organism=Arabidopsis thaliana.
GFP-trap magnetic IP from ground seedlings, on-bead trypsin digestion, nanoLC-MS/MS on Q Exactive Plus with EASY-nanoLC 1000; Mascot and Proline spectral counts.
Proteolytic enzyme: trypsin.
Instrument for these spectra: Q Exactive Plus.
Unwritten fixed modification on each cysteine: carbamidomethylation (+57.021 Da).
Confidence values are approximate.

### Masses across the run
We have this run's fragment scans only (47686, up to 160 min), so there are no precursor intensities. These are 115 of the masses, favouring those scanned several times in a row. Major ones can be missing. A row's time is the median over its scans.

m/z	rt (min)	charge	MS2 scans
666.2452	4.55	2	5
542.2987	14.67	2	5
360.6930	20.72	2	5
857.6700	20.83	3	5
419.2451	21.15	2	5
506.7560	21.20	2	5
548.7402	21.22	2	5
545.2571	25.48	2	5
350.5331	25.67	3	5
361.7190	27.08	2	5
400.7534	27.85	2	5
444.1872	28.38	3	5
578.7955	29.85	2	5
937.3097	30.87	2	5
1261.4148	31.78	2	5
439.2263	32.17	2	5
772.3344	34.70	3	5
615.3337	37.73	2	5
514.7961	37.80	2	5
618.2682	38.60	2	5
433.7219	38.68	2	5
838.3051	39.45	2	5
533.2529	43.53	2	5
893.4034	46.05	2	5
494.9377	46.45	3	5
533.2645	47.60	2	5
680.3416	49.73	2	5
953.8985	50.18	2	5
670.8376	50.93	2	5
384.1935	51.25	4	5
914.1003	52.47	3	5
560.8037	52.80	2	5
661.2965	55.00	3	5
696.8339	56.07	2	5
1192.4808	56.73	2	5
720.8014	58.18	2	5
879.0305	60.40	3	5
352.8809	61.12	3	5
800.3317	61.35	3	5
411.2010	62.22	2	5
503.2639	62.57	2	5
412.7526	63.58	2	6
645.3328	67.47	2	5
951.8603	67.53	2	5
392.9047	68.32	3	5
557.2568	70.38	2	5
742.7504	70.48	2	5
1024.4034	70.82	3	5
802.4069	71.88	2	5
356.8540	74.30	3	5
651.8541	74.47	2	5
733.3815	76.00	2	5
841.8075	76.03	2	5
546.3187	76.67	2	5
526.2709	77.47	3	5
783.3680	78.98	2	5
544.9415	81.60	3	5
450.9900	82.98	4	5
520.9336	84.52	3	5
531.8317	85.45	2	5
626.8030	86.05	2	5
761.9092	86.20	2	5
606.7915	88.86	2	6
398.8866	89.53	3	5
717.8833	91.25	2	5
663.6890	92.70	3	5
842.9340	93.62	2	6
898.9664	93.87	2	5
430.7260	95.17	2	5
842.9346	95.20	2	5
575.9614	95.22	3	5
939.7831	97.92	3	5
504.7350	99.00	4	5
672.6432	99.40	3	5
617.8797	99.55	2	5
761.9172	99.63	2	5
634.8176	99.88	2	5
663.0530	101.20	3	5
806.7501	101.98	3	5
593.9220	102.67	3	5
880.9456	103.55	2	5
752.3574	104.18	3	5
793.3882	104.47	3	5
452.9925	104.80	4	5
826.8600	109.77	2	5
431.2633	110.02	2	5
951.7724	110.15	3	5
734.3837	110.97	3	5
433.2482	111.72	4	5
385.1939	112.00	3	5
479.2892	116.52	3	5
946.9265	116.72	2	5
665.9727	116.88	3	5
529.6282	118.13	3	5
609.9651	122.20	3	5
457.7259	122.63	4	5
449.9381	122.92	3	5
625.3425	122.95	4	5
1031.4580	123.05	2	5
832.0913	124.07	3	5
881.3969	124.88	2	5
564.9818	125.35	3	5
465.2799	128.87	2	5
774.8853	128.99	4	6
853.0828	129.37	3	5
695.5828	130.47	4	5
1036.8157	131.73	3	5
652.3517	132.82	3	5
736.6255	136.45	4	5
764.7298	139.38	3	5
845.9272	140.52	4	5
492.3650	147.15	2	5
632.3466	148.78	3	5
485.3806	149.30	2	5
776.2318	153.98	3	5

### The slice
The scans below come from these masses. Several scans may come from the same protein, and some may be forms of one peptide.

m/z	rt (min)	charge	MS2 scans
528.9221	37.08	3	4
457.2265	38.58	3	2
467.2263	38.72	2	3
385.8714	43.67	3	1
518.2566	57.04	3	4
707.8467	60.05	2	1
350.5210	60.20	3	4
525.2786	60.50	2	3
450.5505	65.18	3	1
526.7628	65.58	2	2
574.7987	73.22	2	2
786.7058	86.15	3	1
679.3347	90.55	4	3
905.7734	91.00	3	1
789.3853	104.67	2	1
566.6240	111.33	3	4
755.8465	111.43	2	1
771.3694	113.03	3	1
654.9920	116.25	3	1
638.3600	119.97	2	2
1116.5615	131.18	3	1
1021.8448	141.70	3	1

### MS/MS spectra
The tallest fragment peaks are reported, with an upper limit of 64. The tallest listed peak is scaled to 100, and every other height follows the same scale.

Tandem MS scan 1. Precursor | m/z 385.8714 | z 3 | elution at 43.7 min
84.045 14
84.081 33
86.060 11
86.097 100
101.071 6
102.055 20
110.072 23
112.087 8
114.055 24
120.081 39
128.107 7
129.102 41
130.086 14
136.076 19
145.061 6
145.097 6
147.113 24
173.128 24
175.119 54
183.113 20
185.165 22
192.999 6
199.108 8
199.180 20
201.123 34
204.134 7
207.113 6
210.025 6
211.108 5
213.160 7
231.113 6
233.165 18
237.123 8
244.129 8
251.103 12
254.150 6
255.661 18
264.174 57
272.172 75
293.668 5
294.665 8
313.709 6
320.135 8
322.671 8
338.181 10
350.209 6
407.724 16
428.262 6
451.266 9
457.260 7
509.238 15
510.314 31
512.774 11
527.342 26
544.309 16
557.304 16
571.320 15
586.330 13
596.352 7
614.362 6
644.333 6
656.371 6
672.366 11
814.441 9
Top candidate: (ac)-AEVDISHSKK
Confidence: very high
Protein: H/ACA ribonucleoprotein complex subunit 4 (CBF5, Q9LD90)
Marked peaks:
y1 147.113
y5 586.330
y5++ 293.668
y6++ 350.209
y7 814.441
y7++ 407.724
y8++ 457.260
b1 114.055
y1-H2O 129.102
y1-NH3 130.086
y9-H2O++ 512.774
a1 86.060
int. ISH 338.181
immonium E-H2O 84.045
immonium K-NH3 84.081
immonium L/I 86.097
immonium E 102.055
immonium H 110.072

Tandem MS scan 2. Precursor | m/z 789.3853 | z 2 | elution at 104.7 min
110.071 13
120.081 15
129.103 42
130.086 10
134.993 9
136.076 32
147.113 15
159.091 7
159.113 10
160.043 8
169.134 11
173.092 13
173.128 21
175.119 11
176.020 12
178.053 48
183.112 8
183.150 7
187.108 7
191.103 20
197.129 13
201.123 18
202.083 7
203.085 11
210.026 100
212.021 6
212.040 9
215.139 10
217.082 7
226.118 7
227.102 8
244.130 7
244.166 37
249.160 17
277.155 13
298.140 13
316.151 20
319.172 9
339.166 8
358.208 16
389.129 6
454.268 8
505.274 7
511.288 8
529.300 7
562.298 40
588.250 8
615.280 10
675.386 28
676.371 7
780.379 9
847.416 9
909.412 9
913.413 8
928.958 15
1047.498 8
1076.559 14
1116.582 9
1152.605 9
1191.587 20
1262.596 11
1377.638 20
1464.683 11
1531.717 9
Top candidate: ISDADCQLLGFNPK
Confidence: very high
Protein: DNA-directed RNA polymerase II subunit RPB1 (NRPB1, P18616)
Marked peaks:
y1 147.113
y2 244.166
y3 358.208
y4 505.274
y5 562.298
y6 675.386
y9 1076.559
y10 1191.587
y12 1377.638
y13 1464.683
b2 201.123
b3 316.151
y1-H2O 129.103
y1-NH3 130.086
b2-H2O 183.112
b3-H2O 298.140
a2 173.128
p-H2O++ 780.379
int. SDAD 389.129
immonium F 120.081

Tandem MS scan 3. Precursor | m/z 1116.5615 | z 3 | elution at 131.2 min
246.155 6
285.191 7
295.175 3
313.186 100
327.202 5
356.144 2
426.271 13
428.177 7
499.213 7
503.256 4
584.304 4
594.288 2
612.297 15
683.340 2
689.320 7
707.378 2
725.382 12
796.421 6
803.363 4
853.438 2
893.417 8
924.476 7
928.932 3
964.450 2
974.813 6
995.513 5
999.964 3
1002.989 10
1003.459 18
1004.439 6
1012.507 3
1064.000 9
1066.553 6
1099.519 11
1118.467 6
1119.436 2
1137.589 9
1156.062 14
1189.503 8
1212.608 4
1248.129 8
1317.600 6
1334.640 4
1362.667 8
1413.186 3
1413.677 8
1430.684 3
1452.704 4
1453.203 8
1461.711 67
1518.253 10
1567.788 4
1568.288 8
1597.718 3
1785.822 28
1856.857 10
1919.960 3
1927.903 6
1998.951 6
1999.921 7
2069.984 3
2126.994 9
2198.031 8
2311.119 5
Top candidate: NVVLPTGGDAIIAGAAAAPEEIKADAENGEAGEAR
Confidence: very high
Protein: H/ACA ribonucleoprotein complex subunit 4 (CBF5, Q9LD90)
Marked peaks:
y2 246.155
y5 503.256
y7 689.320
y8 803.363
y11 1118.467
y12 1189.503
y13 1317.600
y14 1430.684
y17 1785.822
y17++ 893.417
y18 1856.857
y18++ 928.932
y19 1927.903
y19++ 964.450
y20 1998.951
y20++ 999.964
y21 2069.984
y22 2126.994
y22++ 1064.000
y23 2198.031
y23++ 1099.519
y24 2311.119
y24++ 1156.062
y25++ 1212.608
y26++ 1248.129
y29++ 1362.667
y30++ 1413.186
y31++ 1461.711
y32++ 1518.253
y32+++ 1012.507
y33++ 1567.788
b3 313.186
b4 426.271
b9 853.438
b10 924.476
y14-NH3 1413.677
y31-H2O++ 1452.704
y31-NH3++ 1453.203
b3-H2O 295.175
a3 285.191
int. PEE 356.144
int. PTGGD 428.177
int. PTGGDA 499.213
y33++ M+1 1568.288

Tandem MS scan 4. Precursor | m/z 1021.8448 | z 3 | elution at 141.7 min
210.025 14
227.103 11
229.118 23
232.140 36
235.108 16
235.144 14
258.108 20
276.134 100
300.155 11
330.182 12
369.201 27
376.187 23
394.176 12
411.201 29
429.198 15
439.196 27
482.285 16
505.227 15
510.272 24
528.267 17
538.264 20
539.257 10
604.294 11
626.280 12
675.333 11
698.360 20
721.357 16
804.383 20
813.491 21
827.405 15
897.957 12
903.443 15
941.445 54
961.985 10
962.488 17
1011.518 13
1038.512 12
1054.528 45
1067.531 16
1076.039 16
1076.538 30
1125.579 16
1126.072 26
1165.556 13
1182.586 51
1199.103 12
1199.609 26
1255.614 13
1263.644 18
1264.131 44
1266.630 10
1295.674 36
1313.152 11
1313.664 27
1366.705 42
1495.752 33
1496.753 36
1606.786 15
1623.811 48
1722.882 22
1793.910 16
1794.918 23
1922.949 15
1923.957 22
Top candidate: GFAYVEFVEVEAVQEALQLNESELHGR
Confidence: very high
Protein: Polyadenylate-binding protein 2 (PABN2, Q9FJN9) (or a close relative)
Marked peaks:
y2 232.140
y3 369.201
y4 482.285
y6 698.360
y7 827.405
y8 941.445
y9 1054.528
y10 1182.586
y11 1295.674
y12 1366.705
y13 1495.752
y14 1623.811
y15 1722.882
y16 1793.910
y17 1922.949
y17++ 961.985
y18++ 1011.518
y19++ 1076.039
y20++ 1125.579
y21++ 1199.103
y23++ 1313.152
b3 276.134
b4 439.196
b5 538.264
y10-NH3 1165.556
y14-NH3 1606.786
y19-NH3++ 1067.531
a4 411.201
a5 510.272
int. VE 229.118
int. AY 235.108
int. QE 258.108
int. VEA 300.155
int. VEF 376.187
int. EVEA 429.198
int. EFVE 505.227
y17++ M+1 962.488
y19++ M+1 1076.538
y20++ M+1 1126.072
y21++ M+1 1199.609
y23++ M+1 1313.664
y13 M+1 1496.753
y16 M+1 1794.918
y17 M+1 1923.957

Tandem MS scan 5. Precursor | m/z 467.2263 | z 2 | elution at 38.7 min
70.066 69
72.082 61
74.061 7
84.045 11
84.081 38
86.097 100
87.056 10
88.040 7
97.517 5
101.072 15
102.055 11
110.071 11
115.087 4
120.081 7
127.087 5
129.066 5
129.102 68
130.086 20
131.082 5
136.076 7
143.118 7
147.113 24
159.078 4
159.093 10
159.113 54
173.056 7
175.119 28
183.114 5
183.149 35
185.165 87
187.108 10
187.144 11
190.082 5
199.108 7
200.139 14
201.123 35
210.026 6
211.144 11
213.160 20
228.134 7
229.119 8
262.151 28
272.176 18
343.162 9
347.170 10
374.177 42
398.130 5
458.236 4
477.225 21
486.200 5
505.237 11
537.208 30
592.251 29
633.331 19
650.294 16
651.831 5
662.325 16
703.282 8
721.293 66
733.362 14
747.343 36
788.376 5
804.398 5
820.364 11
Top candidate: SVPICDSR
Confidence: very high
Protein: Probable methyltransferase PMT9 (At5g14430, Q8VZV7)
Marked peaks:
y1 175.119
y2 262.151
y4 537.208
y5 650.294
y6 747.343
y6++ 374.177
b2 187.108
a2 159.113
int. PICD 486.200
immonium P 70.066
immonium V 72.082
immonium L/I 86.097
immonium D 88.040

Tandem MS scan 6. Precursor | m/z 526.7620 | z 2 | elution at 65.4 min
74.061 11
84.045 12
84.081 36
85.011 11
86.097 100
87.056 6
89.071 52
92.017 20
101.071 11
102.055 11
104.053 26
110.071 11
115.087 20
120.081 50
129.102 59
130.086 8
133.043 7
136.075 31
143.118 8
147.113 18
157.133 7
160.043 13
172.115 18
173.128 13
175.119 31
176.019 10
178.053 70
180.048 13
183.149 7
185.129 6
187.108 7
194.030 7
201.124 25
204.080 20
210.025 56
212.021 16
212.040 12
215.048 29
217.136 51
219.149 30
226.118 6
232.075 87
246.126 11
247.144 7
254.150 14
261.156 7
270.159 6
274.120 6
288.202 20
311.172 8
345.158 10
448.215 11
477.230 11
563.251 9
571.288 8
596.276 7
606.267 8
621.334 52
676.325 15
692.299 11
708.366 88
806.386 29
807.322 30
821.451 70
Top candidate: ACISPYSVR
Confidence: very high
Protein: Probable methyltransferase PMT9 (At5g14430, Q8VZV7)
Marked peaks:
y1 175.119
y5 621.334
y5++ 311.172
y6 708.366
y7 821.451
b2 232.075
b3 345.158
b6 692.299
a2 204.080
immonium L/I 86.097
immonium C(cam) 133.043
immonium Y 136.075

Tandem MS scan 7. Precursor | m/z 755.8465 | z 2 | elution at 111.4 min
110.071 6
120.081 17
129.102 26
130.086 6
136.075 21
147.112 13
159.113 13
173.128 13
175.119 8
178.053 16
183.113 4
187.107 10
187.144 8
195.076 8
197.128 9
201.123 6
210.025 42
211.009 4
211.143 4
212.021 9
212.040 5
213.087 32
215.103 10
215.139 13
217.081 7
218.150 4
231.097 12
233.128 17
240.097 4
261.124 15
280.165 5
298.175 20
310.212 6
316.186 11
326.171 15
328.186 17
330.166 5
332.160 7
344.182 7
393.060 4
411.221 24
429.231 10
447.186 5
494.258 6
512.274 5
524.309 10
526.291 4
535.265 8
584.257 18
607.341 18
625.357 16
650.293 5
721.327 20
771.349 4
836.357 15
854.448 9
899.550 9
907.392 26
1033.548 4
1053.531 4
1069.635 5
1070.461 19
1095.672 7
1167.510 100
Top candidate: (ac)-TSLPYADADCSLR
Confidence: very high
Protein: Pectate lyase (T26I12.20, Q9M3D5)
Marked peaks:
y1 175.119
y4 535.265
y5 650.293
y6 721.327
y7 836.357
y8 907.392
y9 1070.461
y10 1167.510
y10++ 584.257
b2 231.097
b3 344.182
b2-H2O 213.087
b3-H2O 326.171
a3 316.186
int. SLP-H2O 280.165
int. SLP 298.175
int. PYA 332.160
int. PYAD 447.186
immonium Y 136.075

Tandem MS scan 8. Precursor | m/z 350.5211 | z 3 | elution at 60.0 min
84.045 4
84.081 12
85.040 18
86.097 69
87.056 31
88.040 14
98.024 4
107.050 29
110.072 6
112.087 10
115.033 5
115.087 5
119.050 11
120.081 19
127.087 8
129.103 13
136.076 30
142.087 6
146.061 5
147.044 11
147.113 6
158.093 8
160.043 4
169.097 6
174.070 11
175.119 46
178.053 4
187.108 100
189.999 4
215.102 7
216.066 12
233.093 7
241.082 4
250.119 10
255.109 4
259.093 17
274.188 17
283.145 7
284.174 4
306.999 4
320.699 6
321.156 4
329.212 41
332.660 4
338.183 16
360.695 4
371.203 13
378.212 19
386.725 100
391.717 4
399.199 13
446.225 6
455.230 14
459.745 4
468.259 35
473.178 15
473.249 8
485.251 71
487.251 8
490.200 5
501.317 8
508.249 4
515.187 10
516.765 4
Top candidate: NYDRLNVR
Confidence: very high
Protein: H/ACA ribonucleoprotein complex subunit 4 (CBF5, Q9LD90)
Marked peaks:
y1 175.119
y2 274.188
y4 501.317
y5++ 329.212
y6++ 386.725
y7++ 468.259
y1-NH3 158.093
y3-NH3 371.203
y5-NH3++ 320.699
y6-NH3++ 378.212
y7-NH3++ 459.745
a1 87.056
a2 250.119
immonium L/I 86.097
immonium D 88.040
immonium R-NH3 112.087
immonium Y 136.076

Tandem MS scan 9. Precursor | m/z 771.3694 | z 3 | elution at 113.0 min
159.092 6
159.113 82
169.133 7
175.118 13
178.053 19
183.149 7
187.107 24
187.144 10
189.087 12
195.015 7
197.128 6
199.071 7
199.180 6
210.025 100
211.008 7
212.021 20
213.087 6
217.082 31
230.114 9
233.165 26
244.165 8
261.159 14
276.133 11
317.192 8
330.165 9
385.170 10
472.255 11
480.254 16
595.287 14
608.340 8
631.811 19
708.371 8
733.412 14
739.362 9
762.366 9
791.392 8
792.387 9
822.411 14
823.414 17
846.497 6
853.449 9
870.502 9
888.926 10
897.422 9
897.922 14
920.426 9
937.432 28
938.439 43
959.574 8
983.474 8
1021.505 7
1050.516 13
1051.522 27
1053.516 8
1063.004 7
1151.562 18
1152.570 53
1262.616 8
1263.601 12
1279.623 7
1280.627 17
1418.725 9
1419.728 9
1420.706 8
Top candidate: unidentified

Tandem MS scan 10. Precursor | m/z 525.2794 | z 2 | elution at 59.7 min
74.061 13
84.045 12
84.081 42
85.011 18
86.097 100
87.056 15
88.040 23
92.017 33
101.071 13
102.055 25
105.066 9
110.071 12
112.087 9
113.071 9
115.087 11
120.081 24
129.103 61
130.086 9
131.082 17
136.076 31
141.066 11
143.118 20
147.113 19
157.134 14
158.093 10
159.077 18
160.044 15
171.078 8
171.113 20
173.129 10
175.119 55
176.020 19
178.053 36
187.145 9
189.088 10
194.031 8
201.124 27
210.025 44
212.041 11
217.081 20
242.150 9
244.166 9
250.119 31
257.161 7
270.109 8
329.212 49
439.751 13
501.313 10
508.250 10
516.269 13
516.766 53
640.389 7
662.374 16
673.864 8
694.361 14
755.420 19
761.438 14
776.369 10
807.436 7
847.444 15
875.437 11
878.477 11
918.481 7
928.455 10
Same neutral mass as scan 8, in a different charge state and at about the same time. Shared peaks include that scan's y1, y4 and y5++.
Top candidate: NYDRLNVR
Confidence: high
Protein: H/ACA ribonucleoprotein complex subunit 4 (CBF5, Q9LD90)
Marked peaks:
y1 175.119
y4 501.313
y5++ 329.212
b6 776.369
b7 875.437
y1-NH3 158.093
y2-NH3 257.161
y5-NH3 640.389
y6-NH3 755.420
y7-NH3 918.481
a1 87.056
a2 250.119
a7 847.444
p-H2O++ 516.269
p-NH3++ 516.766
immonium L/I 86.097
immonium D 88.040
immonium R-NH3 112.087
immonium Y 136.076

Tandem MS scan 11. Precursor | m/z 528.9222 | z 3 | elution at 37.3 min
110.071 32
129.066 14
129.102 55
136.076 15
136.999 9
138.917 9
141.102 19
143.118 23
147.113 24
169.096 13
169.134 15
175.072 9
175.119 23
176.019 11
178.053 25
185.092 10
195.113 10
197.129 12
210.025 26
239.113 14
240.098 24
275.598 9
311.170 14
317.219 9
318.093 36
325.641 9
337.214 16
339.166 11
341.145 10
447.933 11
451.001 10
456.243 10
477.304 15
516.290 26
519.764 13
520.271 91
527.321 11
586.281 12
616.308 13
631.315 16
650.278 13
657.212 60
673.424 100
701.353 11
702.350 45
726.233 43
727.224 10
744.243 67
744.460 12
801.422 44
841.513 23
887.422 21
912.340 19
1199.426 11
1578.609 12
Top candidate: HDDSSDSPAPVTTKK
Confidence: high
Protein: H/ACA ribonucleoprotein complex subunit 4 (CBF5, Q9LD90)
Marked peaks:
y1 147.113
y4 477.304
y6 673.424
y6++ 337.214
y7 744.460
y8 841.513
b6 657.212
b7 744.243
b9 912.340
y1-H2O 129.102
b7-H2O 726.233
int. DDS 318.093
int. PVTTK 527.321
immonium H 110.071

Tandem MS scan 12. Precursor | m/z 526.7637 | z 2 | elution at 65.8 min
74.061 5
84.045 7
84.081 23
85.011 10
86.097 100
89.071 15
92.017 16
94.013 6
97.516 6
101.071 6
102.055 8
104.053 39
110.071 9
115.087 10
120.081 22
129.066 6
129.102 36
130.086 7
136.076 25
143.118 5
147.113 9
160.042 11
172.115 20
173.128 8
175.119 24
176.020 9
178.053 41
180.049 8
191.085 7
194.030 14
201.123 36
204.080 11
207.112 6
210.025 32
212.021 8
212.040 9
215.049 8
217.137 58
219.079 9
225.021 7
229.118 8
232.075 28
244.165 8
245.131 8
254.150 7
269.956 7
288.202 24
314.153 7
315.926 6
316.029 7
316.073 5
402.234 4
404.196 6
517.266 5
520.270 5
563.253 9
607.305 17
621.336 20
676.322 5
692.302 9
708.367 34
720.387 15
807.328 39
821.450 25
The same precursor as scan 6 and at about the same time. Recurring here: that scan's b2, b6, y1, y5, y6 and y7.
Top candidate: ACISPYSVR
Confidence: very high
Protein: Probable methyltransferase PMT9 (At5g14430, Q8VZV7)
Marked peaks:
y1 175.119
y5 621.336
y6 708.367
y7 821.450
b2 232.075
b6 692.302
a2 204.080
immonium L/I 86.097
immonium Y 136.076

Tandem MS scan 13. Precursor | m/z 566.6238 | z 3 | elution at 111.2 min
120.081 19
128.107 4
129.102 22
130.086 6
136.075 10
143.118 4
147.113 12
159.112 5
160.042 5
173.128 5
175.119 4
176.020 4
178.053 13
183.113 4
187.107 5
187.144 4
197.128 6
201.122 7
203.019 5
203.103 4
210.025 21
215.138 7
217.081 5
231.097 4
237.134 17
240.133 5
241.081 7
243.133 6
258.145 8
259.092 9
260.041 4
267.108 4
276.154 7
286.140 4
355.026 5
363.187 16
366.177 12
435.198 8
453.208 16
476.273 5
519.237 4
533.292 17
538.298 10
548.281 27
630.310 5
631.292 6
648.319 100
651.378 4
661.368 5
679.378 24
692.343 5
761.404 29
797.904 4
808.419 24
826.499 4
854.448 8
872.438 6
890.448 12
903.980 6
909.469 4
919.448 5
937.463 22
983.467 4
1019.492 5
Top candidate: AARAYDLAALNEYEK
Confidence: moderate
Protein: hypothetical protein (AT9943_LOCUS19391, A0A7G2F939), if the peptide is right
Marked peaks:
y1 147.113
y2 276.154
y8 937.463
b5 533.292
b6 648.319
b7 761.404
b12++ 630.310
y1-H2O 129.102
y1-NH3 130.086
y2-H2O 258.145
y8-H2O 919.448
b6-NH3 631.292
immonium Y 136.075

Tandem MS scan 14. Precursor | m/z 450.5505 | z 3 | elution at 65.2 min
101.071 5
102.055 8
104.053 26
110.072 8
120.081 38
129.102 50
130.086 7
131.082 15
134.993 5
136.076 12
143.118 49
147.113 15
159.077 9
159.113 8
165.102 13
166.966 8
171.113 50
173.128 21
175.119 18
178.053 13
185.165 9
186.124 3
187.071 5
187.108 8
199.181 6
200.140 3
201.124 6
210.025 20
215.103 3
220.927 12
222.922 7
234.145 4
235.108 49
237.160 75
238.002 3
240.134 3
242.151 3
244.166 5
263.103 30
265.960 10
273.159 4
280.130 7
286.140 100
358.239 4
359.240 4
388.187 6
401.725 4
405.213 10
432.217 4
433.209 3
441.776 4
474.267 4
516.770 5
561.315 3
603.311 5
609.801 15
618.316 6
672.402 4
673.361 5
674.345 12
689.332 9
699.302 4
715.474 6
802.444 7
Top candidate: MGETEKAEDALR
Confidence: high
Protein: Pentatricopeptide repeat-containing protein At1g02150 (At1g02150, Q8LPS6)
Marked peaks:
y1 175.119
y3 359.240
y4 474.267
y5 603.311
y6 674.345
y7 802.444
y7++ 401.725
y9++ 516.770
y11++ 609.801
immonium E 102.055
immonium M 104.053

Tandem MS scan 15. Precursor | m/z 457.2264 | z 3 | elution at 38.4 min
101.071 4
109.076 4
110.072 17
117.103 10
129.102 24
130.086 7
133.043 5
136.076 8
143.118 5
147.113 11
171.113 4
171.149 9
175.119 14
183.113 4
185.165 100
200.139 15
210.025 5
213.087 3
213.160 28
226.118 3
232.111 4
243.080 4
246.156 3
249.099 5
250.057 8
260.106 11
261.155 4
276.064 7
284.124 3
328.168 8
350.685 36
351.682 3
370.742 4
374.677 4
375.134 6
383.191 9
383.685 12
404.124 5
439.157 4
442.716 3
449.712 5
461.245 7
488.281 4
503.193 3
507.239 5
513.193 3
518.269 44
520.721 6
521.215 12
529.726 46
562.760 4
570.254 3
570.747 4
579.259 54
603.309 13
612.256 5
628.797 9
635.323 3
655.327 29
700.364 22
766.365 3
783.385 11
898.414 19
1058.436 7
Top candidate: LVVCDQHGSQAR
Confidence: very high
Protein: Protein transport protein SEC23 B (SEC23B, Q8H0S3) (or a close relative)
Marked peaks:
y1 175.119
y2 246.156
y4 461.245
y5 518.269
y6 655.327
y6++ 328.168
y7 783.385
y8 898.414
y8++ 449.712
y9 1058.436
y9++ 529.726
y10++ 579.259
y11++ 628.797
b2 213.160
b10++ 562.760
y7-NH3 766.365
y7-H2O++ 383.191
y7-NH3++ 383.685
y9-H2O++ 520.721
y9-NH3++ 521.215
y10-H2O++ 570.254
y10-NH3++ 570.747
a2 185.165
int. VC-CO 232.111
int. VC 260.106
int. CD 276.064
int. VCD 375.134
int. CDQ 404.124
int. VCDQ 503.193
immonium Q 101.071
immonium H 110.072
immonium C(cam) 133.043

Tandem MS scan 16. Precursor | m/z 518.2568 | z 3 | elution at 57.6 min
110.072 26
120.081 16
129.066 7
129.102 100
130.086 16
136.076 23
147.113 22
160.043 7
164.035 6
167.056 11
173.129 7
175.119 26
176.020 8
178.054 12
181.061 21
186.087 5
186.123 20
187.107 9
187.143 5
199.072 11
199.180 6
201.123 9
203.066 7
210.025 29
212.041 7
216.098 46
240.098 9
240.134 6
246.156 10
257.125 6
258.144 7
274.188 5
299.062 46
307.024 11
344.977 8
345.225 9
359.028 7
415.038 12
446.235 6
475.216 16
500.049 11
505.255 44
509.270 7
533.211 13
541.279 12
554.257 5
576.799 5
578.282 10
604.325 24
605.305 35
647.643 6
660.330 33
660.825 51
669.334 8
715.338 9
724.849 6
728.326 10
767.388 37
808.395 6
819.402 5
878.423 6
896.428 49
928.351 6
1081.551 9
Top candidate: SQQGAGKEYVCVAR
Confidence: very high
Protein: H/ACA ribonucleoprotein complex subunit 4 (CBF5, Q9LD90)
Marked peaks:
y1 175.119
y2 246.156
y3 345.225
y4 505.255
y5 604.325
y6 767.388
y7 896.428
y9 1081.551
y9++ 541.279
y10++ 576.799
y11++ 605.305
y12++ 669.334
b2 216.098
y7-H2O 878.423
y12-H2O++ 660.330
y12-NH3++ 660.825
y13-NH3++ 724.849
b2-NH3 199.072
int. GA 129.066
int. QG 186.087
int. GK 186.123
int. KE-H2O 240.134
int. QQ 257.125
int. KE 258.144
immonium Y 136.076

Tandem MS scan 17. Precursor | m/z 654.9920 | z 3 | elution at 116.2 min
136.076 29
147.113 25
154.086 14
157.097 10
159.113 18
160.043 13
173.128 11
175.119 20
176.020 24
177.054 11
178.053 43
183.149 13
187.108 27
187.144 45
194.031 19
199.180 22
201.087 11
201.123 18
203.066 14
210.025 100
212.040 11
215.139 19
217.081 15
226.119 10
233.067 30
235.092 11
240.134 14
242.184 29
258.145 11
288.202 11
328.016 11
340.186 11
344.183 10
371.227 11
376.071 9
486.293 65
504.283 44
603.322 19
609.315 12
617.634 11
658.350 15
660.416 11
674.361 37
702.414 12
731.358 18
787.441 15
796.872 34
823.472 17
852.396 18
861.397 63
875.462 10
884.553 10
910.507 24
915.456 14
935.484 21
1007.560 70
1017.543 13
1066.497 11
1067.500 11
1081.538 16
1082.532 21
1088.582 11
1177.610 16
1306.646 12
Top candidate: LKEMEDEAAALREMQAK
Confidence: very high
Protein: Polyadenylate-binding protein 2 (PABN2, Q9FJN9)
Marked peaks:
y1 147.113
y7 875.462
y9 1017.543
y10 1088.582
y11++ 609.315
y13++ 731.358
y14++ 796.872
y15++ 861.397
b2 242.184
b3 371.227
y2-NH3 201.123
y15-H2O++ 852.396

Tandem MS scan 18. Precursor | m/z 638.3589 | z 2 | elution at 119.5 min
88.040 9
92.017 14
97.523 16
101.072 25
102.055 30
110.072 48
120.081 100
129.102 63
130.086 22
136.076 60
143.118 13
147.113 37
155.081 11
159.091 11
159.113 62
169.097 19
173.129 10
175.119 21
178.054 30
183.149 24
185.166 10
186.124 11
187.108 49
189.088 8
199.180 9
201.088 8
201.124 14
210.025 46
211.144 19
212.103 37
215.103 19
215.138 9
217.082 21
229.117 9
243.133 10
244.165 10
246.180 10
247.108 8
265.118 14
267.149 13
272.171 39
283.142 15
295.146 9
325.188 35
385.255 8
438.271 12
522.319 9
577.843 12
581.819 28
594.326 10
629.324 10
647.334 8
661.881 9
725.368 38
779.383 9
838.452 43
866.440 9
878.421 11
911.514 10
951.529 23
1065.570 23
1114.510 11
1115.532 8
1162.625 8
Top candidate: IPNLLMNAYVK
Confidence: very high
Protein: Pentatricopeptide repeat-containing protein At1g02150 (At1g02150, Q8LPS6)
Marked peaks:
y1 147.113
y2 246.180
y5 594.326
y6 725.368
y7 838.452
y8 951.529
y9 1065.570
y10 1162.625
y10++ 581.819
b2 211.144
b3 325.188
b4 438.271
y1-H2O 129.102
y1-NH3 130.086
a2 183.149
immonium Y 136.076

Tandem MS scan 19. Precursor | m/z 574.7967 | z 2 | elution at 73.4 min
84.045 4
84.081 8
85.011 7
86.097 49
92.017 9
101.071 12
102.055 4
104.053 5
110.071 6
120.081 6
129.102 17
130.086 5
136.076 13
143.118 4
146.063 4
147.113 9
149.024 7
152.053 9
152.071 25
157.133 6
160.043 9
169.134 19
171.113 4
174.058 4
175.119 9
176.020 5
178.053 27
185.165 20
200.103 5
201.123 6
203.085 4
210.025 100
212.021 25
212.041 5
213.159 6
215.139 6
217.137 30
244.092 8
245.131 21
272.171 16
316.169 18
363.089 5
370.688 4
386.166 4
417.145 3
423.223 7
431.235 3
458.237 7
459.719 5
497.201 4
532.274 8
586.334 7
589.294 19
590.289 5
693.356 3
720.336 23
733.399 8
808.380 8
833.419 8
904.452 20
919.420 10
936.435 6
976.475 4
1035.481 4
Top candidate: IMAIMGPSGSGK
Confidence: very high
Protein: ABC transporter G family member 12 (ABCG12, Q9C8K2) (or a close relative)
Marked peaks:
y1 147.113
y6 532.274
y7 589.294
y8 720.336
y9 833.419
y10 904.452
b2 245.131
b3 316.169
y1-H2O 129.102
y1-NH3 130.086
a2 217.137
int. PSGSG 386.166
immonium K-NH3 84.081
immonium L/I 86.097
immonium M 104.053

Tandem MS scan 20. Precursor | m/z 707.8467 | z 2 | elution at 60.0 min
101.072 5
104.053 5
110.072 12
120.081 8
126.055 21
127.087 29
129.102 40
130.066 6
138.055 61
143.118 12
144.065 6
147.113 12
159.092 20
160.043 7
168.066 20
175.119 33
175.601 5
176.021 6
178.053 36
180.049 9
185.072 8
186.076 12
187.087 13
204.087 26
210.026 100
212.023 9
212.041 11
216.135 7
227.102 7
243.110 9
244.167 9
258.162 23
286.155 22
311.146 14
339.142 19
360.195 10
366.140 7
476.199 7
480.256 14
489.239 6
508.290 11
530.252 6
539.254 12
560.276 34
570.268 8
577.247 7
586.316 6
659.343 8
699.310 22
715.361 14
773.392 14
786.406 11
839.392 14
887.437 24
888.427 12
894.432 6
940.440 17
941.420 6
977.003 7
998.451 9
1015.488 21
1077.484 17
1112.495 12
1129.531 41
Top candidate: VWNQNNVAENAR
Confidence: very high
Protein: Transcription factor GTE2 (GTE2, Q9LXA7)
Marked peaks:
y1 175.119
y3 360.195
y4 489.239
y5 560.276
y6 659.343
y7 773.392
y8 887.437
y9 1015.488
y10 1129.531
b2 286.155
y9-NH3 998.451
y10-NH3 1112.495
a2 258.162
immonium Q 101.072
immonium W 159.092

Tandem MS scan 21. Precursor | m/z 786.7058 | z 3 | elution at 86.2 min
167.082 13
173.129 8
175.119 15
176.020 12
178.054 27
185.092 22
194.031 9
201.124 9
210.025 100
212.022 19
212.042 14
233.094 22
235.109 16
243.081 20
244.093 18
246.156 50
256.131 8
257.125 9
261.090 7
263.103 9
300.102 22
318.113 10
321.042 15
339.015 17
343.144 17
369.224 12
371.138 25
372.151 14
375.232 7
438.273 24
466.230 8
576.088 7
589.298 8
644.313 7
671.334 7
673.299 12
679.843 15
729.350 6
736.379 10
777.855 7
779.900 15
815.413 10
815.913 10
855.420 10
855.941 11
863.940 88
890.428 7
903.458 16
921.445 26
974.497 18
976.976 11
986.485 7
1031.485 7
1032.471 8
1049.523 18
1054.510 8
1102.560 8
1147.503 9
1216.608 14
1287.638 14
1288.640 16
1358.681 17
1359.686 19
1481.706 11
Top candidate: EMGAQDPASIAANQAGKEEVDAR
Confidence: very high
Protein: Polyadenylate-binding protein 2 (PABN2, Q9FJN9)
Marked peaks:
y1 175.119
y2 246.156
y5 589.298
y8 903.458
y9 974.497
y10 1102.560
y11 1216.608
y12 1287.638
y12++ 644.313
y13 1358.681
y13++ 679.843
y14++ 736.379
y15++ 779.900
y16++ 815.413
y17++ 863.940
y18++ 921.445
y21++ 1049.523
b2 261.090
b3 318.113
y13-NH3++ 671.334
y17-NH3++ 855.420
y19-NH3++ 976.976
b2-H2O 243.081
b3-H2O 300.102
b4-H2O 371.138
a2 233.094
int. SI-CO 173.129
int. SI 201.124
int. QD 244.093
int. PAS 256.131
int. GAQ 257.125
int. GAQD 372.151
y16++ M+1 815.913
y12 M+1 1288.640
y13 M+1 1359.686

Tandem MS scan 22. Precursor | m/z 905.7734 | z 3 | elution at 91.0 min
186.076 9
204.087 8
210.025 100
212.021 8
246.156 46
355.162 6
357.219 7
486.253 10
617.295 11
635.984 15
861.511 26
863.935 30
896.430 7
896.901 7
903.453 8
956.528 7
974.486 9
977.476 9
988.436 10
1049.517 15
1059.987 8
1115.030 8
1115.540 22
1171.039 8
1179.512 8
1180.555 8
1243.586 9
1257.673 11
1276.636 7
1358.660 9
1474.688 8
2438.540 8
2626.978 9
Top candidate: VEKEMGAQDPASIAANQAGKEEVDAR selected as M+1
Confidence: high
Protein: Polyadenylate-binding protein 2 (PABN2, Q9FJN9)
Marked peaks:
y2 246.156
y8 903.453
y9 974.486
y13 1358.660
y17++ 863.935
y21++ 1049.517
y22++ 1115.030
b3 357.219
b4 486.253
b5 617.295
b9 988.436
y23-NH3++ 1171.039
y22++ M+1 1115.540

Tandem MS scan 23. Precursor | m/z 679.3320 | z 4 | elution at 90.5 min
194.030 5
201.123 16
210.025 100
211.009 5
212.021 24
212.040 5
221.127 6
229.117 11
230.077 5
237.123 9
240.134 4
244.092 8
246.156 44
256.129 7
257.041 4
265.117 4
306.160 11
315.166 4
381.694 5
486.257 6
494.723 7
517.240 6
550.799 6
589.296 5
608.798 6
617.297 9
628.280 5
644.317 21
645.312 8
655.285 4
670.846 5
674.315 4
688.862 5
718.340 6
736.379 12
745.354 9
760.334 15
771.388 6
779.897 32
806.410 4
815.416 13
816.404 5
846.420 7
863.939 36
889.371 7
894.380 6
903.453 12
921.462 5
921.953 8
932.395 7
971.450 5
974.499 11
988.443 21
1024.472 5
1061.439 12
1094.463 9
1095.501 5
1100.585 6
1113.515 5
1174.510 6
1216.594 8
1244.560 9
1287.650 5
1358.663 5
Relative to scan 21, this peptide measures about 356.20 Da heavier. Recurring here: that scan's y12, y12++, y13, y14++, y15++, y16++, y17++ and y18++. Moved by the same mass: scan 21's b2 to 617.297 (b5 here), b3 to 674.315 (b6 here).
Top candidate: VEKEMGAQDPASIAANQAGKEEVDAR
Confidence: very high
Protein: Polyadenylate-binding protein 2 (PABN2, Q9FJN9)
Marked peaks:
y2 246.156
y5 589.296
y6 718.340
y7 846.420
y8 903.453
y9 974.499
y11 1216.594
y11++ 608.798
y12 1287.650
y12++ 644.317
y13 1358.663
y14++ 736.379
y15++ 779.897
y16++ 815.416
y17++ 863.939
y18++ 921.462
b2 229.117
b4 486.257
b5 617.297
b6 674.315
b7 745.354
b9 988.443
b9++ 494.723
y15-NH3++ 771.388
y16-H2O++ 806.410
a2 201.123
int. QD 244.092
int. PAS 256.129
int. GKE 315.166

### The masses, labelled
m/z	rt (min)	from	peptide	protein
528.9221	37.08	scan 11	HDDSSDSPAPVTTKK	CBF5
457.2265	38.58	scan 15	LVVCDQHGSQAR	SEC23B (or a close relative)
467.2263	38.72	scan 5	SVPICDSR	At5g14430
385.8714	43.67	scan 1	(ac)-AEVDISHSKK	CBF5
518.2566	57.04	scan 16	SQQGAGKEYVCVAR	CBF5
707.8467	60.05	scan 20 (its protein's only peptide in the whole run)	VWNQNNVAENAR	GTE2 (rests on one peptide)
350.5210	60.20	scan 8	NYDRLNVR	CBF5
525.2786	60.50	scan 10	NYDRLNVR	CBF5
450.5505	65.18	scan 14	MGETEKAEDALR	At1g02150
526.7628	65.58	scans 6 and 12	ACISPYSVR	At5g14430
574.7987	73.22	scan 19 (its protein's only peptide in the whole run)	IMAIMGPSGSGK	ABCG12 (or a close relative) (rests on one peptide)
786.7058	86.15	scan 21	EMGAQDPASIAANQAGKEEVDAR	PABN2
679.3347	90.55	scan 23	VEKEMGAQDPASIAANQAGKEEVDAR	PABN2
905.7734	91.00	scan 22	VEKEMGAQDPASIAANQAGKEEVDAR selected as M+1	PABN2
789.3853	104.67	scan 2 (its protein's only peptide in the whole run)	ISDADCQLLGFNPK	NRPB1 (rests on one peptide)
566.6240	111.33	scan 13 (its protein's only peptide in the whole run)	AARAYDLAALNEYEK (uncertain)	hypothetical protein (A0A7G2F939), if the peptide is right (rests on one peptide)
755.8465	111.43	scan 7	(ac)-TSLPYADADCSLR	T26I12.20
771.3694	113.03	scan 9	unknown	-
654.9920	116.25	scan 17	LKEMEDEAAALREMQAK	PABN2
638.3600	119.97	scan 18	IPNLLMNAYVK	At1g02150
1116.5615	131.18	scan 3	NVVLPTGGDAIIAGAAAAPEEIKADAENGEAGEAR	CBF5
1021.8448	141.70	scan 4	GFAYVEFVEVEAVQEALQLNESELHGR	PABN2 (or a close relative)

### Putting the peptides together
- Scans 1, 3, 8, 10, 11 and 16: 5 peptides of H/ACA ribonucleoprotein complex subunit 4 (CBF5, Q9LD90). These scans cover residues 2-11, 49-56, 136-149, 406-440 and 444-458 of its 565 residues.
- Scans 4, 17, 21, 22 and 23: 4 peptides of Polyadenylate-binding protein 2 (PABN2, Q9FJN9). These scans cover residues 50-92 and 133-159 of its 220 residues. 1 of the peptides could also come from a close relative.
- Scans 5, 6 and 12: 2 peptides of Probable methyltransferase PMT9 (At5g14430, Q8VZV7). These scans cover residues 79-86 and 388-396 of its 612 residues.
- Scans 14 and 18: 2 peptides of Pentatricopeptide repeat-containing protein At1g02150 (At1g02150, Q8LPS6). These scans cover residues 288-299 and 382-392 of its 524 residues.